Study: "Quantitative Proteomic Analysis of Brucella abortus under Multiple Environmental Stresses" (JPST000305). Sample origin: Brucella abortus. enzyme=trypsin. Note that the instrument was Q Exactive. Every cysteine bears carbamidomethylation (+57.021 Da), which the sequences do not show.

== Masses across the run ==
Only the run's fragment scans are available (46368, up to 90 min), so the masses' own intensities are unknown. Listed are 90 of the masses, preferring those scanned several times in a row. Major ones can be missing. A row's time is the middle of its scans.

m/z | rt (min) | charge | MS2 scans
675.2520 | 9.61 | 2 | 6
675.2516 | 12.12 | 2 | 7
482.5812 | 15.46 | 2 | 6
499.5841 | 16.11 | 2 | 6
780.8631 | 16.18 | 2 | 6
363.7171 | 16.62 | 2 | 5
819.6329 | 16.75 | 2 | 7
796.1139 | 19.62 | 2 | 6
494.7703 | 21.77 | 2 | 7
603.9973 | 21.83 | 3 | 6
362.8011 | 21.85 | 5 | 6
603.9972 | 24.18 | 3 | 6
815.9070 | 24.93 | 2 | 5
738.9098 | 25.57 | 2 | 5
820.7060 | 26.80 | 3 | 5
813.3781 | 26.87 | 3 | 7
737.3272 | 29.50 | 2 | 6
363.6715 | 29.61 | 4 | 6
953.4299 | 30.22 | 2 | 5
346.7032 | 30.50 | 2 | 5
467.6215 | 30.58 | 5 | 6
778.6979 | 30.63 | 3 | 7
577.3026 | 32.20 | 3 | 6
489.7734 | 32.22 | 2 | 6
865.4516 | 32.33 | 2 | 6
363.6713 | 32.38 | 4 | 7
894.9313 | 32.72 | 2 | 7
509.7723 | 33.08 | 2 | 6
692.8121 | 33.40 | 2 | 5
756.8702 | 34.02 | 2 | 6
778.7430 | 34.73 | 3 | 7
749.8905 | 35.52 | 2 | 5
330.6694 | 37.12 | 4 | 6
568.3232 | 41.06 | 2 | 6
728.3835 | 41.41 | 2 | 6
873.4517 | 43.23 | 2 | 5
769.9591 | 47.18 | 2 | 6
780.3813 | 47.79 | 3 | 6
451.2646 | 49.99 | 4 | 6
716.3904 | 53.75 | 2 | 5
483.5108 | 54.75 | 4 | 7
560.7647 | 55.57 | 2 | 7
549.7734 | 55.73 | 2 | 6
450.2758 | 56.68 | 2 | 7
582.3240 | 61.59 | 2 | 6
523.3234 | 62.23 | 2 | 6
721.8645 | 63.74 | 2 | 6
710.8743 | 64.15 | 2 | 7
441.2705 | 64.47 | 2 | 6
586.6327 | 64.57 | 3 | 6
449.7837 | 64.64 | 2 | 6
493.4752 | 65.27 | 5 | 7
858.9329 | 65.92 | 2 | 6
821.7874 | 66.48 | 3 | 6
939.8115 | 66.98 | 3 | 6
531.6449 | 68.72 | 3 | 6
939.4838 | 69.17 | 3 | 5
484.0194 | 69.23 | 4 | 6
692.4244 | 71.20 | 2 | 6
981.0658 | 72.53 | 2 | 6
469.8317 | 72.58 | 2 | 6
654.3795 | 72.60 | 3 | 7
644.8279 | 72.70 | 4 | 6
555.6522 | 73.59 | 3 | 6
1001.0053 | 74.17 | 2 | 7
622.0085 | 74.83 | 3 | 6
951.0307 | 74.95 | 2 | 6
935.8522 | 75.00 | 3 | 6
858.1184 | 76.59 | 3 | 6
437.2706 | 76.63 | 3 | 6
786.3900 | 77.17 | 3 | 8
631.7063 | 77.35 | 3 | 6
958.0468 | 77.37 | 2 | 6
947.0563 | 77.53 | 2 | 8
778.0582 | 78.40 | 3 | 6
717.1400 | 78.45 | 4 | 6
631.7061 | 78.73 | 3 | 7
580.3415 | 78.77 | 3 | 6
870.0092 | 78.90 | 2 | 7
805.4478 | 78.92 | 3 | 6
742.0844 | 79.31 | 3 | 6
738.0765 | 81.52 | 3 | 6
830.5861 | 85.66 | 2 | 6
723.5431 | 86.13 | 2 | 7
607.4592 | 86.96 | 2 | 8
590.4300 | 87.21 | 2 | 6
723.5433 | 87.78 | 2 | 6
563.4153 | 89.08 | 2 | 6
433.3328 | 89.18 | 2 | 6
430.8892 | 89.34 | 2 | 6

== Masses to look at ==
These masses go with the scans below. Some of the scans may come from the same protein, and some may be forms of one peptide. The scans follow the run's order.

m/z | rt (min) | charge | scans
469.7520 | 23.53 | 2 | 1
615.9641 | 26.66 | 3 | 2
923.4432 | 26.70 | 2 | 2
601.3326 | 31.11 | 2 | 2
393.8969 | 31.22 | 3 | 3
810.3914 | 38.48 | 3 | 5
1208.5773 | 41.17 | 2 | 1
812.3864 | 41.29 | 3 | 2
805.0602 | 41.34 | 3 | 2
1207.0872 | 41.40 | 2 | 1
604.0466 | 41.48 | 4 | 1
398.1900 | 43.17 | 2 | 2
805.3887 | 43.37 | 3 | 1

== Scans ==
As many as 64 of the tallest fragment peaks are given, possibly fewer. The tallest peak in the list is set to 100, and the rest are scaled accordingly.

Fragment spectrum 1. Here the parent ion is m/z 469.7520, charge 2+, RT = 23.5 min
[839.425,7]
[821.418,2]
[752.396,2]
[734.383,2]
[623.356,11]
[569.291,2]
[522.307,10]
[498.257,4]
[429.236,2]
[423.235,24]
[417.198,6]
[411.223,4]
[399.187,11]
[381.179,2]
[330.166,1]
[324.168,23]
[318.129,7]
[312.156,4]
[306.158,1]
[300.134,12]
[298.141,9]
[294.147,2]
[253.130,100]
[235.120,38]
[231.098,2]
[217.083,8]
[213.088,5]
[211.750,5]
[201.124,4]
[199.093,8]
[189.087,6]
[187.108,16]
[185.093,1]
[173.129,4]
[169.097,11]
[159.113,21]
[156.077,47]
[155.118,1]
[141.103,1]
Call: VSETVVAPH (near certain, 99%)
Source protein: Superoxide dismutase [Cu-Zn] (sodC, P15453)
Fragment assignments: 156.08 y1, 253.13 y2, 324.17 y3, 423.24 y4, 522.31 y5, 623.36 y6, 752.40 y7, 839.43 y8, 187.11 b2, 417.20 b4, 235.12 y2-18, 306.16 y3-18, 734.38 y7-18, 821.42 y8-18, 169.10 b2-18, 298.14 b3-18, 399.19 b4-18, 498.26 b5-18, 159.11 a2, 173.13 internal TV-28, 189.09 internal SE-28, 201.12 internal TV, 213.09 internal ET-18, 217.08 internal SE, 231.10 internal ET, 312.16 internal ETV-18, 318.13 internal SET, 330.17 internal ETV, 429.24 internal ETVV

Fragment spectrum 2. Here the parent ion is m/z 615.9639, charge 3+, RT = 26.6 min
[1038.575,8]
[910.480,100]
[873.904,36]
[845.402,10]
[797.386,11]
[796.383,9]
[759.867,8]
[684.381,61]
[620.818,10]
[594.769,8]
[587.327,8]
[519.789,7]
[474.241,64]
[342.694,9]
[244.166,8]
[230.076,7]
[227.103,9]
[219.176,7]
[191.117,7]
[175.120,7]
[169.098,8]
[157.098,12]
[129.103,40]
Call: VGGDNYSDKPEPLGGGGAR (near certain, 99%)
Source protein: Superoxide dismutase [Cu-Zn] (sodC, P15453)
Fragment assignments: 175.12 y1, 474.24 y6, 587.33 y7, 684.38 y8, 342.69 y8(2+), 910.48 y10, 1038.58 y11, 519.79 y11(2+), 620.82 y13(2+), 845.40 y17(2+), 873.90 y18(2+), 157.10 b2, 129.10 a2, 227.10 internal PE, 230.08 internal DN

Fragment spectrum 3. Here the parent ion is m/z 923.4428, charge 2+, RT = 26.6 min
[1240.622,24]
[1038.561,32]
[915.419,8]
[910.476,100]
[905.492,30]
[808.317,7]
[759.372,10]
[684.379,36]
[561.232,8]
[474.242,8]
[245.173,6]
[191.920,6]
Same neutral mass as scan 2, at another charge and at about the same time. Shared peaks include scan 2's y6, y8, y10 and y11.
Call: VGGDNYSDKPEPLGGGGAR (very likely, 90%)
Source protein: Superoxide dismutase [Cu-Zn] (sodC, P15453)
Fragment assignments: 474.24 y6, 684.38 y8, 910.48 y10, 1038.56 y11, 1240.62 y13, 759.37 y15(2+), 808.32 b8

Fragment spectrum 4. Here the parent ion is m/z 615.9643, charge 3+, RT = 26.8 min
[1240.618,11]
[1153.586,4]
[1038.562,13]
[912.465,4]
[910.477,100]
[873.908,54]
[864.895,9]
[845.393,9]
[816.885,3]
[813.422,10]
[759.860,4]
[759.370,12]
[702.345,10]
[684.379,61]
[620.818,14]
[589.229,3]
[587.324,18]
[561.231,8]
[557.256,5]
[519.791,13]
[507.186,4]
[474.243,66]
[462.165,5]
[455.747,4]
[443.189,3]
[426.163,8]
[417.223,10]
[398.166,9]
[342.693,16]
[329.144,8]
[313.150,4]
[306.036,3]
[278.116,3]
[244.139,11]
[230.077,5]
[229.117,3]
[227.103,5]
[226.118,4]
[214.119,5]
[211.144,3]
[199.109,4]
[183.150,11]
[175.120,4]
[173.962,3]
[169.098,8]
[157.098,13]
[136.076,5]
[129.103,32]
Same neutral mass as scan 3, in a different charge state and at about the same time. The peaks in common include scan 3's y6, y8, y10, y11, y13 and y15(2+).
Call: VGGDNYSDKPEPLGGGGAR (near certain, 99%)
Source protein: Superoxide dismutase [Cu-Zn] (sodC, P15453)
Fragment assignments: 175.12 y1, 417.22 y5, 474.24 y6, 587.32 y7, 684.38 y8, 342.69 y8(2+), 813.42 y9, 910.48 y10, 455.75 y10(2+), 1038.56 y11, 519.79 y11(2+), 1153.59 y12, 1240.62 y13, 620.82 y13(2+), 702.35 y14(2+), 759.37 y15(2+), 816.89 y16(2+), 845.39 y17(2+), 873.91 y18(2+), 157.10 b2, 214.12 b3, 329.14 b4, 443.19 b5, 864.90 y18-18(2+), 426.16 b5-17, 589.23 b6-17, 129.10 a2, 183.15 internal PL-28, 199.11 internal PE-28, 211.14 internal PL, 227.10 internal PE, 230.08 internal DN, 278.12 internal NY, 136.08 Y immonium

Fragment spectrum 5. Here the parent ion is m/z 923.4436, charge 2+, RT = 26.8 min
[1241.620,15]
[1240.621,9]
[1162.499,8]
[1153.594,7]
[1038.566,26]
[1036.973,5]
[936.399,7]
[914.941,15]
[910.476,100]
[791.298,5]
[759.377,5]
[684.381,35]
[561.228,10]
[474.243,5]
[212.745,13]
The same neutral mass as scan 4, in a different charge state and at about the same time. The peaks in common include that scan's y6, y8, y10, y11, y12, y13 and y15(2+).
Call: VGGDNYSDKPEPLGGGGAR (very likely, 90%)
Source protein: Superoxide dismutase [Cu-Zn] (sodC, P15453)
Fragment assignments: 474.24 y6, 684.38 y8, 910.48 y10, 1038.57 y11, 1153.59 y12, 1240.62 y13, 759.38 y15(2+), 936.40 b9, 1162.50 b11, 791.30 b8-17, 914.94 parent-17(2+)

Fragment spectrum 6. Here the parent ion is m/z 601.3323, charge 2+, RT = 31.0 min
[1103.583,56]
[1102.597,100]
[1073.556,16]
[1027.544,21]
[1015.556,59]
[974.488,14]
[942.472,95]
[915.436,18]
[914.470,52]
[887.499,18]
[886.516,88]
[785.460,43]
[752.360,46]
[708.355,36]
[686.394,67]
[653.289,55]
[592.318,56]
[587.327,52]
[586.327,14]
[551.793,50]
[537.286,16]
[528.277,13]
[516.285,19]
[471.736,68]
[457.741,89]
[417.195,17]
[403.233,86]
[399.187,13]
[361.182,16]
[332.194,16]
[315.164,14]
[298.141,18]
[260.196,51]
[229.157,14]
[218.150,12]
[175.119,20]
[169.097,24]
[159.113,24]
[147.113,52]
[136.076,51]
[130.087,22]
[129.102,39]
Call: unassigned

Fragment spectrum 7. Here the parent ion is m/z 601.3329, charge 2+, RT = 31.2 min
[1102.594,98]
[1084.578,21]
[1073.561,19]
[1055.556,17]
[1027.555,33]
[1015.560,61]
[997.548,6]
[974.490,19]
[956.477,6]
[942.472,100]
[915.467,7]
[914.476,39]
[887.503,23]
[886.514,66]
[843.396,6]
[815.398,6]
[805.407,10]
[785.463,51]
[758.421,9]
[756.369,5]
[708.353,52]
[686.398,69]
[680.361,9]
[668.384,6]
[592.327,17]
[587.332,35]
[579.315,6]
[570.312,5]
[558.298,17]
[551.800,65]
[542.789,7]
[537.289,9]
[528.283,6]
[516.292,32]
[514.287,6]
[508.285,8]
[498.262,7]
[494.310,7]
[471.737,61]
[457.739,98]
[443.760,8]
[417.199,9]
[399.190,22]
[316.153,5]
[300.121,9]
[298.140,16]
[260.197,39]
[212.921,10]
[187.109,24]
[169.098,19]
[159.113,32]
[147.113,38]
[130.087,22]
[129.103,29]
Call: none found

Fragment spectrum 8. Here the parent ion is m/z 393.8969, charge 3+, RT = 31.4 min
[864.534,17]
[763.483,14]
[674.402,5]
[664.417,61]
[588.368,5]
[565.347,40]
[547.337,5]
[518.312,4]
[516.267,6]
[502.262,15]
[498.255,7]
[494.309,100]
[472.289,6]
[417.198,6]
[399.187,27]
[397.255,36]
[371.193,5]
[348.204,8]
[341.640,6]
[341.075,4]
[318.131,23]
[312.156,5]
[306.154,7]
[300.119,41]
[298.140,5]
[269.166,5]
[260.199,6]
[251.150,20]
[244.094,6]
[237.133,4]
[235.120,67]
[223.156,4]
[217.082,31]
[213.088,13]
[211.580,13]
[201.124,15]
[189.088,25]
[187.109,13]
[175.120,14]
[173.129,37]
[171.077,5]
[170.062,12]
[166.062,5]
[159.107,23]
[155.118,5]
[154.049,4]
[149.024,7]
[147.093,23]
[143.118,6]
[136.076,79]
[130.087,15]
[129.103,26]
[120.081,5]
Relative to scan 1, this peptide measures about 241.18 Da heavier. Recurring here: scan 1's b2 and b4. Shifted by that mass: that scan's y1 to 397.26 (y3 here), y2 to 494.31 (y4 here), y3 to 565.35 (y5 here), y4 to 664.42 (y6 here), y5 to 763.48 (y7 here).
Call: VSETVVAPHLK (near certain, 99%)
Source protein: Superoxide dismutase [Cu-Zn] (sodC, P15453)
Fragment assignments: 260.20 y2, 397.26 y3, 494.31 y4, 565.35 y5, 664.42 y6, 763.48 y7, 864.53 y8, 187.11 b2, 417.20 b4, 516.27 b5, 129.10 y1-18, 130.09 y1-17, 298.14 b3-18, 399.19 b4-18, 498.26 b5-18, 300.12 internal SET-18, 306.15 internal APH, 318.13 internal SET, 348.20 internal PHL

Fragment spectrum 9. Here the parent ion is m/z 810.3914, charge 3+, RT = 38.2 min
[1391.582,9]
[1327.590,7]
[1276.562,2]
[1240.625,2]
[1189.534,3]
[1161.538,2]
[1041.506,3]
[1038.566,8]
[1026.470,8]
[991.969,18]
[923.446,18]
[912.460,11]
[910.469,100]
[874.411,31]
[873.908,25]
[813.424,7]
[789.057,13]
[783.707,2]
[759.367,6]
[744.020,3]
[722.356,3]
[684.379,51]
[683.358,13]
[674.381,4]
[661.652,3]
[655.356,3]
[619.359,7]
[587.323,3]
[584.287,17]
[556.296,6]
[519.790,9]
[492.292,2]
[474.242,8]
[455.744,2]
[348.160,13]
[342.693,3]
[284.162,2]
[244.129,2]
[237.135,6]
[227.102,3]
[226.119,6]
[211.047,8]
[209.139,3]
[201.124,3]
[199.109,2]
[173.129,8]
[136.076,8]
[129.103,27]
Against scan 5, the neutral mass is about 583.28 Da heavier. Recurring here: that scan's y6, y8, y10, y11, y13 and y15(2+).
Call: SLM[Oxidation]VHVGGDNYSDKPEPLGGGGAR (near certain, 99%)
Source protein: Superoxide dismutase [Cu-Zn] (sodC, P15453)
Fragment assignments: 474.24 y6, 587.32 y7, 684.38 y8, 342.69 y8(2+), 813.42 y9, 910.47 y10, 455.74 y10(2+), 1038.57 y11, 519.79 y11(2+), 1240.63 y13, 759.37 y15(2+), 873.91 y18(2+), 923.45 y19(2+), 991.97 y20(2+), 1041.51 y21(2+), 201.12 b2, 348.16 b3, 584.29 b5, 683.36 b6, 1026.47 b10, 1189.53 b11, 1276.56 b12, 1391.58 b13, 284.16 b3-64, 619.36 b6-64, 722.36 b7-18, 1327.59 b13-64, 173.13 a2, 556.30 a5, 655.36 a6, 1161.54 a11, 789.06 parent-64(3+), 199.11 internal PE-28, 209.14 internal VH-28, 227.10 internal PE, 237.14 internal VH, 244.13 internal DK, 136.08 Y immonium, 874.41 y18(2+) M+1

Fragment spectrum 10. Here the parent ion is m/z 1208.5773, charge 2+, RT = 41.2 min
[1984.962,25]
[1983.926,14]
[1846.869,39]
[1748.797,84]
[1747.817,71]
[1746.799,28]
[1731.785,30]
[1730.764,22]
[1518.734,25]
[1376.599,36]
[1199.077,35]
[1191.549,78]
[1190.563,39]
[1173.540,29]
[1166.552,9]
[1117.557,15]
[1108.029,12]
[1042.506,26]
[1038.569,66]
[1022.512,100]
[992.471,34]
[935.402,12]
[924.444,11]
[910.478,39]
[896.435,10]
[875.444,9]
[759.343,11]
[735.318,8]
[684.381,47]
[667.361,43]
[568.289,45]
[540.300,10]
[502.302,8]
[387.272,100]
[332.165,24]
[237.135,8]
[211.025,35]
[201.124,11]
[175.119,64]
Call: SLMVHVGGDN[Deamidated]YSDKPEPLGGGGAR with an M+2 precursor (very likely, 90%)
Source protein: Superoxide dismutase [Cu-Zn] (sodC, P15453)
Fragment assignments: 175.12 y1, 684.38 y8, 910.48 y10, 1038.57 y11, 1518.73 y15, 1747.82 y18, 1846.87 y19, 1983.93 y20, 992.47 y20(2+), 201.12 b2, 332.17 b3, 568.29 b5, 667.36 b6, 896.44 b9, 1376.60 b13, 1730.76 b16, 540.30 a5, 1199.08 parent-17(2+), 237.14 internal VH

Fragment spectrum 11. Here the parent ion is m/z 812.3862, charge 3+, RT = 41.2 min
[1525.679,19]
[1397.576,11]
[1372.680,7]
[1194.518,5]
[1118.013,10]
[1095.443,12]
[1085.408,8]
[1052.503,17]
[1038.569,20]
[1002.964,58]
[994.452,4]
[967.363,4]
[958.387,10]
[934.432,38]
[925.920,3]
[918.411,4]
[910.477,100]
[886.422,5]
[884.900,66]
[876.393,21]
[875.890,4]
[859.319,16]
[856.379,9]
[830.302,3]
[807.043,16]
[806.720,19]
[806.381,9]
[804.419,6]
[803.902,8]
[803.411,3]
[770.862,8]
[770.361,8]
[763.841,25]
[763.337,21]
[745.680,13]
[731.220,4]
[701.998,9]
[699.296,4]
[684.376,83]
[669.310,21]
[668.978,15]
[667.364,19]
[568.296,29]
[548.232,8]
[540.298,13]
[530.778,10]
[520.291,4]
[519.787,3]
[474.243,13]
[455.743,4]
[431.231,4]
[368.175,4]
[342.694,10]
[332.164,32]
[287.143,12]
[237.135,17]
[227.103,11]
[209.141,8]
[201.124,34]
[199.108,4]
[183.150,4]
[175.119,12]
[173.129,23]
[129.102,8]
Relative to scan 9, this peptide measures about 5.98 Da heavier. Recurring here: that scan's b2, y6, y8, y8(2+), y10, y10(2+), y11 and y11(2+). Moved by the same mass: scan 9's b13 to 1397.58.
Call: SLMVHVGGDNYSDKPEPLGGGGAR with a sodium ion in place of a proton (+21.982 Da) (unlocalised) (very likely, 90%)
Source protein: Superoxide dismutase [Cu-Zn] (sodC, P15453)
Fragment assignments: 175.12 y1, 474.24 y6, 684.38 y8, 342.69 y8(2+), 910.48 y10, 455.74 y10(2+), 1038.57 y11, 519.79 y11(2+), 856.38 y17(2+), 884.90 y18(2+), 934.43 y19(2+), 1002.96 y20(2+), 1052.50 y21(2+), 702.00 y21(3+), 1118.01 y22(2+), 745.68 y22(3+), 201.12 b2, 332.16 b3, 431.23 b4, 568.30 b5, 667.36 b6, 918.41 b9, 1397.58 b13, 699.30 b13(2+), 1525.68 b14, 763.34 b14(2+), 876.39 b16(2+), 875.89 y18-18(2+), 925.92 y19-17(2+), 994.45 y20-17(2+), 173.13 a2, 540.30 a5, 806.38 parent-18(3+), 806.72 parent-17(3+), 199.11 internal PE-28, 209.14 internal VH-28, 227.10 internal PE, 237.14 internal VH, 368.18 internal MVH, 520.29 y11(2+) M+1, 763.84 b14(2+) M+1

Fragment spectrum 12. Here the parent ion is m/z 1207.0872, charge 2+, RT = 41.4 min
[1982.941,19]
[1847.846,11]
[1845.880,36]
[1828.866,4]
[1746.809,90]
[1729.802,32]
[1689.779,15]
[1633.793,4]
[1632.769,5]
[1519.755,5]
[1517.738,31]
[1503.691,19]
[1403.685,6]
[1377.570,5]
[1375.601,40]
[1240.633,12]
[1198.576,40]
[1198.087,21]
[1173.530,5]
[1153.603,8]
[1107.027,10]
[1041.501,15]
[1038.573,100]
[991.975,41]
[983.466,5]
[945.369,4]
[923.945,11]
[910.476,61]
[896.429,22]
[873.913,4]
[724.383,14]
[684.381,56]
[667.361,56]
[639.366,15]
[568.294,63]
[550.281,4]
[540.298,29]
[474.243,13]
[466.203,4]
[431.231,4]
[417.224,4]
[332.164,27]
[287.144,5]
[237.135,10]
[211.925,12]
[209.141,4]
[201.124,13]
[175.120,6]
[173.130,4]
Compared with scan 9, the neutral mass is about 15.99 Da lighter. The peaks in common include scan 9's y6, y8, y10, y11, y13, y18(2+), y20(2+) and y21(2+). Shifted by that mass: that scan's b3 to 332.16, b5 to 568.29, b6 to 667.36, b11 to 1173.53, b13 to 1375.60.
Call: SLMVHVGGDNYSDKPEPLGGGGAR (near certain, 99%)
Source protein: Superoxide dismutase [Cu-Zn] (sodC, P15453)
Fragment assignments: 175.12 y1, 417.22 y5, 474.24 y6, 684.38 y8, 910.48 y10, 1038.57 y11, 1153.60 y12, 1240.63 y13, 1403.69 y14, 1517.74 y15, 1632.77 y16, 1689.78 y17, 1746.81 y18, 873.91 y18(2+), 1845.88 y19, 1982.94 y20, 991.98 y20(2+), 1041.50 y21(2+), 1107.03 y22(2+), 201.12 b2, 332.16 b3, 431.23 b4, 568.29 b5, 667.36 b6, 724.38 b7, 896.43 b9, 1173.53 b11, 1375.60 b13, 1503.69 b14, 1729.80 b16, 1828.87 y19-17, 983.47 y20-17(2+), 550.28 b5-18, 173.13 a2, 540.30 a5, 639.37 a6, 1198.09 parent-18(2+), 1198.58 parent-17(2+), 209.14 internal VH-28, 237.14 internal VH

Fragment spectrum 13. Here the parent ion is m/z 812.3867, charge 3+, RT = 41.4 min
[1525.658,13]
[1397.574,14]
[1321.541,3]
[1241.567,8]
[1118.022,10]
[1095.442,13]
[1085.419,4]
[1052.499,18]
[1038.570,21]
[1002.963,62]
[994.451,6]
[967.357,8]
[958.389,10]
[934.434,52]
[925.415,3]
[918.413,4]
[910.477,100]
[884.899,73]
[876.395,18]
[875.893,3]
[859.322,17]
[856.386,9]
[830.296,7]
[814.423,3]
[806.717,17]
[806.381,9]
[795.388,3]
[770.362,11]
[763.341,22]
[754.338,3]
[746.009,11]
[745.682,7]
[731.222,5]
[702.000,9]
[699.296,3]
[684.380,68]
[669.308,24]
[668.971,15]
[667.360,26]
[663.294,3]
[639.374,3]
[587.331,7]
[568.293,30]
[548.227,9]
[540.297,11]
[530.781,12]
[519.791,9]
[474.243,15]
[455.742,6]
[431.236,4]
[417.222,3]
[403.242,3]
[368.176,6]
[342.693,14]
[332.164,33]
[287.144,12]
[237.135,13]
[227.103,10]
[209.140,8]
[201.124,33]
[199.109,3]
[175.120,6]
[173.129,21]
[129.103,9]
Same precursor as scan 11 and at about the same time. A modification may sit on another residue here, which would move the fragments between the two sites. Shared peaks include scan 11's y17(2+), y18(2+), y19(2+), y20(2+), y21(2+), y21(3+), y22(2+) and y22(3+).
Call: SLMVHVGGDNYSDKPEPLGGGGAR with a sodium ion in place of a proton (+21.982 Da) (unlocalised) (very likely, 90%)
Source protein: Superoxide dismutase [Cu-Zn] (sodC, P15453)
Fragment assignments: 175.12 y1, 417.22 y5, 474.24 y6, 587.33 y7, 684.38 y8, 342.69 y8(2+), 910.48 y10, 455.74 y10(2+), 1038.57 y11, 519.79 y11(2+), 770.36 y15(2+), 856.39 y17(2+), 884.90 y18(2+), 934.43 y19(2+), 1002.96 y20(2+), 1052.50 y21(2+), 702.00 y21(3+), 1118.02 y22(2+), 745.68 y22(3+), 201.12 b2, 332.16 b3, 431.24 b4, 568.29 b5, 667.36 b6, 1397.57 b13, 699.30 b13(2+), 763.34 b14(2+), 876.40 b16(2+), 875.89 y18-18(2+), 994.45 y20-17(2+), 754.34 b14-18(2+), 173.13 a2, 403.24 a4, 540.30 a5, 806.38 parent-18(3+), 806.72 parent-17(3+), 199.11 internal PE-28, 209.14 internal VH-28, 227.10 internal PE, 237.14 internal VH, 368.18 internal MVH, 746.01 y22(3+) M+1

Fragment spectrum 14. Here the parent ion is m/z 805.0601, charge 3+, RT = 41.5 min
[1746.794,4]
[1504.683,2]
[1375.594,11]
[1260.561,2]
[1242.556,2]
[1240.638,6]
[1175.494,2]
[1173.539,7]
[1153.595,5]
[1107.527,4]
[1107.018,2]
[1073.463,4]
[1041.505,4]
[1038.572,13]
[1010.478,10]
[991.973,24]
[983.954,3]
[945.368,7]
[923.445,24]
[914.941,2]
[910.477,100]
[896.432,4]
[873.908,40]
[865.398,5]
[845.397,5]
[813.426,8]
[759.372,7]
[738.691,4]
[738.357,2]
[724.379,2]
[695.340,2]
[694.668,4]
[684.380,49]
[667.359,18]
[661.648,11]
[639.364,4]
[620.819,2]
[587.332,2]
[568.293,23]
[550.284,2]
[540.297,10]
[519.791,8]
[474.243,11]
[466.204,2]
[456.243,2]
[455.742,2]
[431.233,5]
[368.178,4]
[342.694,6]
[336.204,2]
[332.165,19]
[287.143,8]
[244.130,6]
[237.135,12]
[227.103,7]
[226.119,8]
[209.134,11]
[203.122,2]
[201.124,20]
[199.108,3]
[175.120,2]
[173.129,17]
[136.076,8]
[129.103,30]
The same neutral mass as scan 12, at another charge and at about the same time. Shared peaks include that scan's y11, y12, y13, y18, y18(2+), y20(2+), y21(2+) and y22(2+).
Call: SLMVHVGGDNYSDKPEPLGGGGAR (near certain, 99%)
Source protein: Superoxide dismutase [Cu-Zn] (sodC, P15453)
Fragment assignments: 175.12 y1, 474.24 y6, 587.33 y7, 684.38 y8, 342.69 y8(2+), 813.43 y9, 910.48 y10, 455.74 y10(2+), 1038.57 y11, 519.79 y11(2+), 1153.60 y12, 1240.64 y13, 620.82 y13(2+), 759.37 y15(2+), 845.40 y17(2+), 1746.79 y18, 873.91 y18(2+), 923.45 y19(2+), 991.97 y20(2+), 1041.51 y21(2+), 694.67 y21(3+), 1107.02 y22(2+), 738.36 y22(3+), 201.12 b2, 332.17 b3, 431.23 b4, 568.29 b5, 667.36 b6, 724.38 b7, 896.43 b9, 1010.48 b10, 1173.54 b11, 1260.56 b12, 1375.59 b13, 865.40 b16(2+), 550.28 b5-18, 1242.56 b12-18, 173.13 a2, 540.30 a5, 639.36 a6, 199.11 internal PE-28, 227.10 internal PE, 237.14 internal VH, 244.13 internal DK, 336.20 internal VHV, 368.18 internal MVH, 136.08 Y immonium, 456.24 y10(2+) M+1, 738.69 y22(3+) M+1, 1107.53 y22(2+) M+1

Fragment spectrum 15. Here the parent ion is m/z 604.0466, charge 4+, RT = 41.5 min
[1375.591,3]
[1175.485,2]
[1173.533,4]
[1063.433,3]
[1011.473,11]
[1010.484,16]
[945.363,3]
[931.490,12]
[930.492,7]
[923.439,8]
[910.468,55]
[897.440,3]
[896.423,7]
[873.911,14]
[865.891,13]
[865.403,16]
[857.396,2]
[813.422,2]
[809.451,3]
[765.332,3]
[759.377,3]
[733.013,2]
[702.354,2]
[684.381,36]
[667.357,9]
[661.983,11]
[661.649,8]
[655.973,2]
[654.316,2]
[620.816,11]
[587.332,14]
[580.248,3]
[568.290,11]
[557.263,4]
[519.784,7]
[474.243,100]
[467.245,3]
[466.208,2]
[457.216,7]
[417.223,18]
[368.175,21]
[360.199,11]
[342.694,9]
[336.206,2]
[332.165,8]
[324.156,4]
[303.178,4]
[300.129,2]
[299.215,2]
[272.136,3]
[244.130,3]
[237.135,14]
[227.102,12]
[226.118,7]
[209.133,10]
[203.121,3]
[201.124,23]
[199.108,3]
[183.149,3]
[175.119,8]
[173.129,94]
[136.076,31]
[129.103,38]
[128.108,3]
The same neutral mass as scan 14, in a different charge state and at about the same time. Shared peaks include that scan's y8(2+), y9, y10, y11(2+), y13(2+), y15(2+), y18(2+) and y19(2+).
Call: SLMVHVGGDNYSDKPEPLGGGGAR (near certain, 99%)
Source protein: Superoxide dismutase [Cu-Zn] (sodC, P15453)
Fragment assignments: 175.12 y1, 303.18 y3, 360.20 y4, 417.22 y5, 474.24 y6, 587.33 y7, 684.38 y8, 342.69 y8(2+), 813.42 y9, 910.47 y10, 519.78 y11(2+), 620.82 y13(2+), 702.35 y14(2+), 759.38 y15(2+), 873.91 y18(2+), 923.44 y19(2+), 661.65 y20(3+), 201.12 b2, 332.17 b3, 568.29 b5, 667.36 b6, 896.42 b9, 1010.48 b10, 1173.53 b11, 1375.59 b13, 865.40 b16(2+), 457.22 y6-17, 173.13 a2, 199.11 internal PE-28, 227.10 internal PE, 237.14 internal VH, 244.13 internal DK, 324.16 internal PEP, 336.21 internal VHV, 368.18 internal MVH, 467.25 internal MVHV, 136.08 Y immonium, 661.98 y20(3+) M+1

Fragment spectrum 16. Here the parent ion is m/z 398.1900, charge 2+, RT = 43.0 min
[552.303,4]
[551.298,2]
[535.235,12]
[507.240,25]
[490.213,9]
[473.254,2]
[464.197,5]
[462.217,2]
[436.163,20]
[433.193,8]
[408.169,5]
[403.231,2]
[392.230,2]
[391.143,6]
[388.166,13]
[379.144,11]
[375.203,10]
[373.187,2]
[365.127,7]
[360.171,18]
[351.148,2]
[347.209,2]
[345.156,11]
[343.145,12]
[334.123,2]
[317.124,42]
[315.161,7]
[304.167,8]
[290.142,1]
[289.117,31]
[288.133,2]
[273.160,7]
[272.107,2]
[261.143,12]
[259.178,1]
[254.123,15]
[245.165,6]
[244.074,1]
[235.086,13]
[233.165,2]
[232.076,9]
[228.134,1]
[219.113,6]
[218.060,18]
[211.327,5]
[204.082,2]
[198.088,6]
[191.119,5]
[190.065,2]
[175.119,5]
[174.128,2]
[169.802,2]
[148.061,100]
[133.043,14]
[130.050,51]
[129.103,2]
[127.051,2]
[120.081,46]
Call: FACGVIE (very likely, 95%)
Source protein: Superoxide dismutase [Cu-Zn] (sodC, P15453)
Fragment assignments: 148.06 y1, 261.14 y2, 219.11 b2, 379.14 b3, 436.16 b4, 535.24 b5, 130.05 y1-18, 191.12 a2, 351.15 a3, 408.17 a4, 507.24 a5, 190.07 internal CG-28, 204.08 internal AC-28, 218.06 internal CG, 232.08 internal AC, 388.17 internal ACGV, 120.08 F immonium, 133.04 C(cam) immonium

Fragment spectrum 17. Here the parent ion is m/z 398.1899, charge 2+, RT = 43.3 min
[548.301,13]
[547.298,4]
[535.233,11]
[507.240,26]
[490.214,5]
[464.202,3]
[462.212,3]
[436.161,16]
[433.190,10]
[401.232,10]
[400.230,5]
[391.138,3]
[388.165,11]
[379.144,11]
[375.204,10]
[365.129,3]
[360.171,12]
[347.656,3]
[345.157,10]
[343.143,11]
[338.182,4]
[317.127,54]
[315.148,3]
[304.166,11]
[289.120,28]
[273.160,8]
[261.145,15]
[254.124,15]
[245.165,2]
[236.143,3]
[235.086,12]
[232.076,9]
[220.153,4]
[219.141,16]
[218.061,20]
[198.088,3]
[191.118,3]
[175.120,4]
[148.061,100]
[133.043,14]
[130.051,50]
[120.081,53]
Same precursor as scan 16 and at about the same time. The peaks in common include scan 16's b3, b4, b5, y1 and y2.
Call: FACGVIE (very likely, 90%)
Source protein: Superoxide dismutase [Cu-Zn] (sodC, P15453)
Fragment assignments: 148.06 y1, 261.15 y2, 379.14 b3, 436.16 b4, 535.23 b5, 130.05 y1-18, 191.12 a2, 507.24 a5, 218.06 internal CG, 232.08 internal AC, 317.13 internal CGV, 388.17 internal ACGV, 120.08 F immonium, 133.04 C(cam) immonium

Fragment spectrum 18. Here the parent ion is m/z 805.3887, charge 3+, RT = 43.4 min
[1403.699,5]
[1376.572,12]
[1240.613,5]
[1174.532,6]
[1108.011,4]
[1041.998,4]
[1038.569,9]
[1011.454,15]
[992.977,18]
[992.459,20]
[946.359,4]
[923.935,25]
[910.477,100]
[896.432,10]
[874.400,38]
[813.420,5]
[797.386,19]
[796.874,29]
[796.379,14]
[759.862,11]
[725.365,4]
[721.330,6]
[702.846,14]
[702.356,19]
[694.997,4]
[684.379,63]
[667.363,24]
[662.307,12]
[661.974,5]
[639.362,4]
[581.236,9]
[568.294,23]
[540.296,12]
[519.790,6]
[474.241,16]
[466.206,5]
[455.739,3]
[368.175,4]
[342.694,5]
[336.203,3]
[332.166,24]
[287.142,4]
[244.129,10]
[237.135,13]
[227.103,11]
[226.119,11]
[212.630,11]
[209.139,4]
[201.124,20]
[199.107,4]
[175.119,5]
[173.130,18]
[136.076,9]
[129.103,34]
Against scan 12, the neutral mass is about 0.98 Da heavier. The peaks in common include scan 12's b9, y1, y6, y8, y10, y11, y13 and y14. Shifted by that mass, divided by the ion's charge: that scan's b11 to 1174.53, b13 to 1376.57, y18(2+) to 874.40, y20(2+) to 992.46, y21(2+) to 1042.00.
Call: SLMVHVGGDN[Deamidated]YSDKPEPLGGGGAR (near certain, 99%)
Source protein: Superoxide dismutase [Cu-Zn] (sodC, P15453)
Fragment assignments: 175.12 y1, 474.24 y6, 684.38 y8, 342.69 y8(2+), 813.42 y9, 910.48 y10, 455.74 y10(2+), 1038.57 y11, 519.79 y11(2+), 1240.61 y13, 1403.70 y14, 702.36 y14(2+), 759.86 y15(2+), 874.40 y18(2+), 923.94 y19(2+), 992.46 y20(2+), 1042.00 y21(2+), 695.00 y21(3+), 201.12 b2, 332.17 b3, 568.29 b5, 667.36 b6, 896.43 b9, 1011.45 b10, 1174.53 b11, 1376.57 b13, 173.13 a2, 540.30 a5, 639.36 a6, 199.11 internal PE-28, 209.14 internal VH-28, 227.10 internal PE, 237.14 internal VH, 244.13 internal DK, 336.20 internal VHV, 368.18 internal MVH, 136.08 Y immonium

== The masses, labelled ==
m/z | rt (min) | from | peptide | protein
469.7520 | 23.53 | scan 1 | VSETVVAPH | sodC
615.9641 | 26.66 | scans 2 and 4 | VGGDNYSDKPEPLGGGGAR | sodC
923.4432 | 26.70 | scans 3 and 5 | VGGDNYSDKPEPLGGGGAR | sodC
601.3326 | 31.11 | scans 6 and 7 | unlabelled | -
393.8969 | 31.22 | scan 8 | VSETVVAPHLK | sodC
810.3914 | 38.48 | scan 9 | SLM[Oxidation]VHVGGDNYSDKPEPLGGGGAR | sodC
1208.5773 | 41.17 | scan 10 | SLMVHVGGDN[Deamidated]YSDKPEPLGGGGAR with an M+2 precursor | sodC
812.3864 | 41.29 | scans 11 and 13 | SLMVHVGGDNYSDKPEPLGGGGAR, carrying a sodium ion in place of a proton (+21.982 Da) at an undetermined site | sodC
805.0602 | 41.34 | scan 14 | SLMVHVGGDNYSDKPEPLGGGGAR | sodC
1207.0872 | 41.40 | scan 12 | SLMVHVGGDNYSDKPEPLGGGGAR | sodC
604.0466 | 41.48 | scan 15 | SLMVHVGGDNYSDKPEPLGGGGAR | sodC
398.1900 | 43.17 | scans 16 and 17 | FACGVIE | sodC
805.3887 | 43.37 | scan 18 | SLMVHVGGDN[Deamidated]YSDKPEPLGGGGAR | sodC

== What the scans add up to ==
- Scans 1, 2, 3, 4, 5, 8, 9, 10, 11, 12, 13, 14, 15, 16, 17 and 18: 5 peptides of Superoxide dismutase [Cu-Zn] (sodC, P15453). These scans cover residues 124-134 and 143-173 of its 173 residues.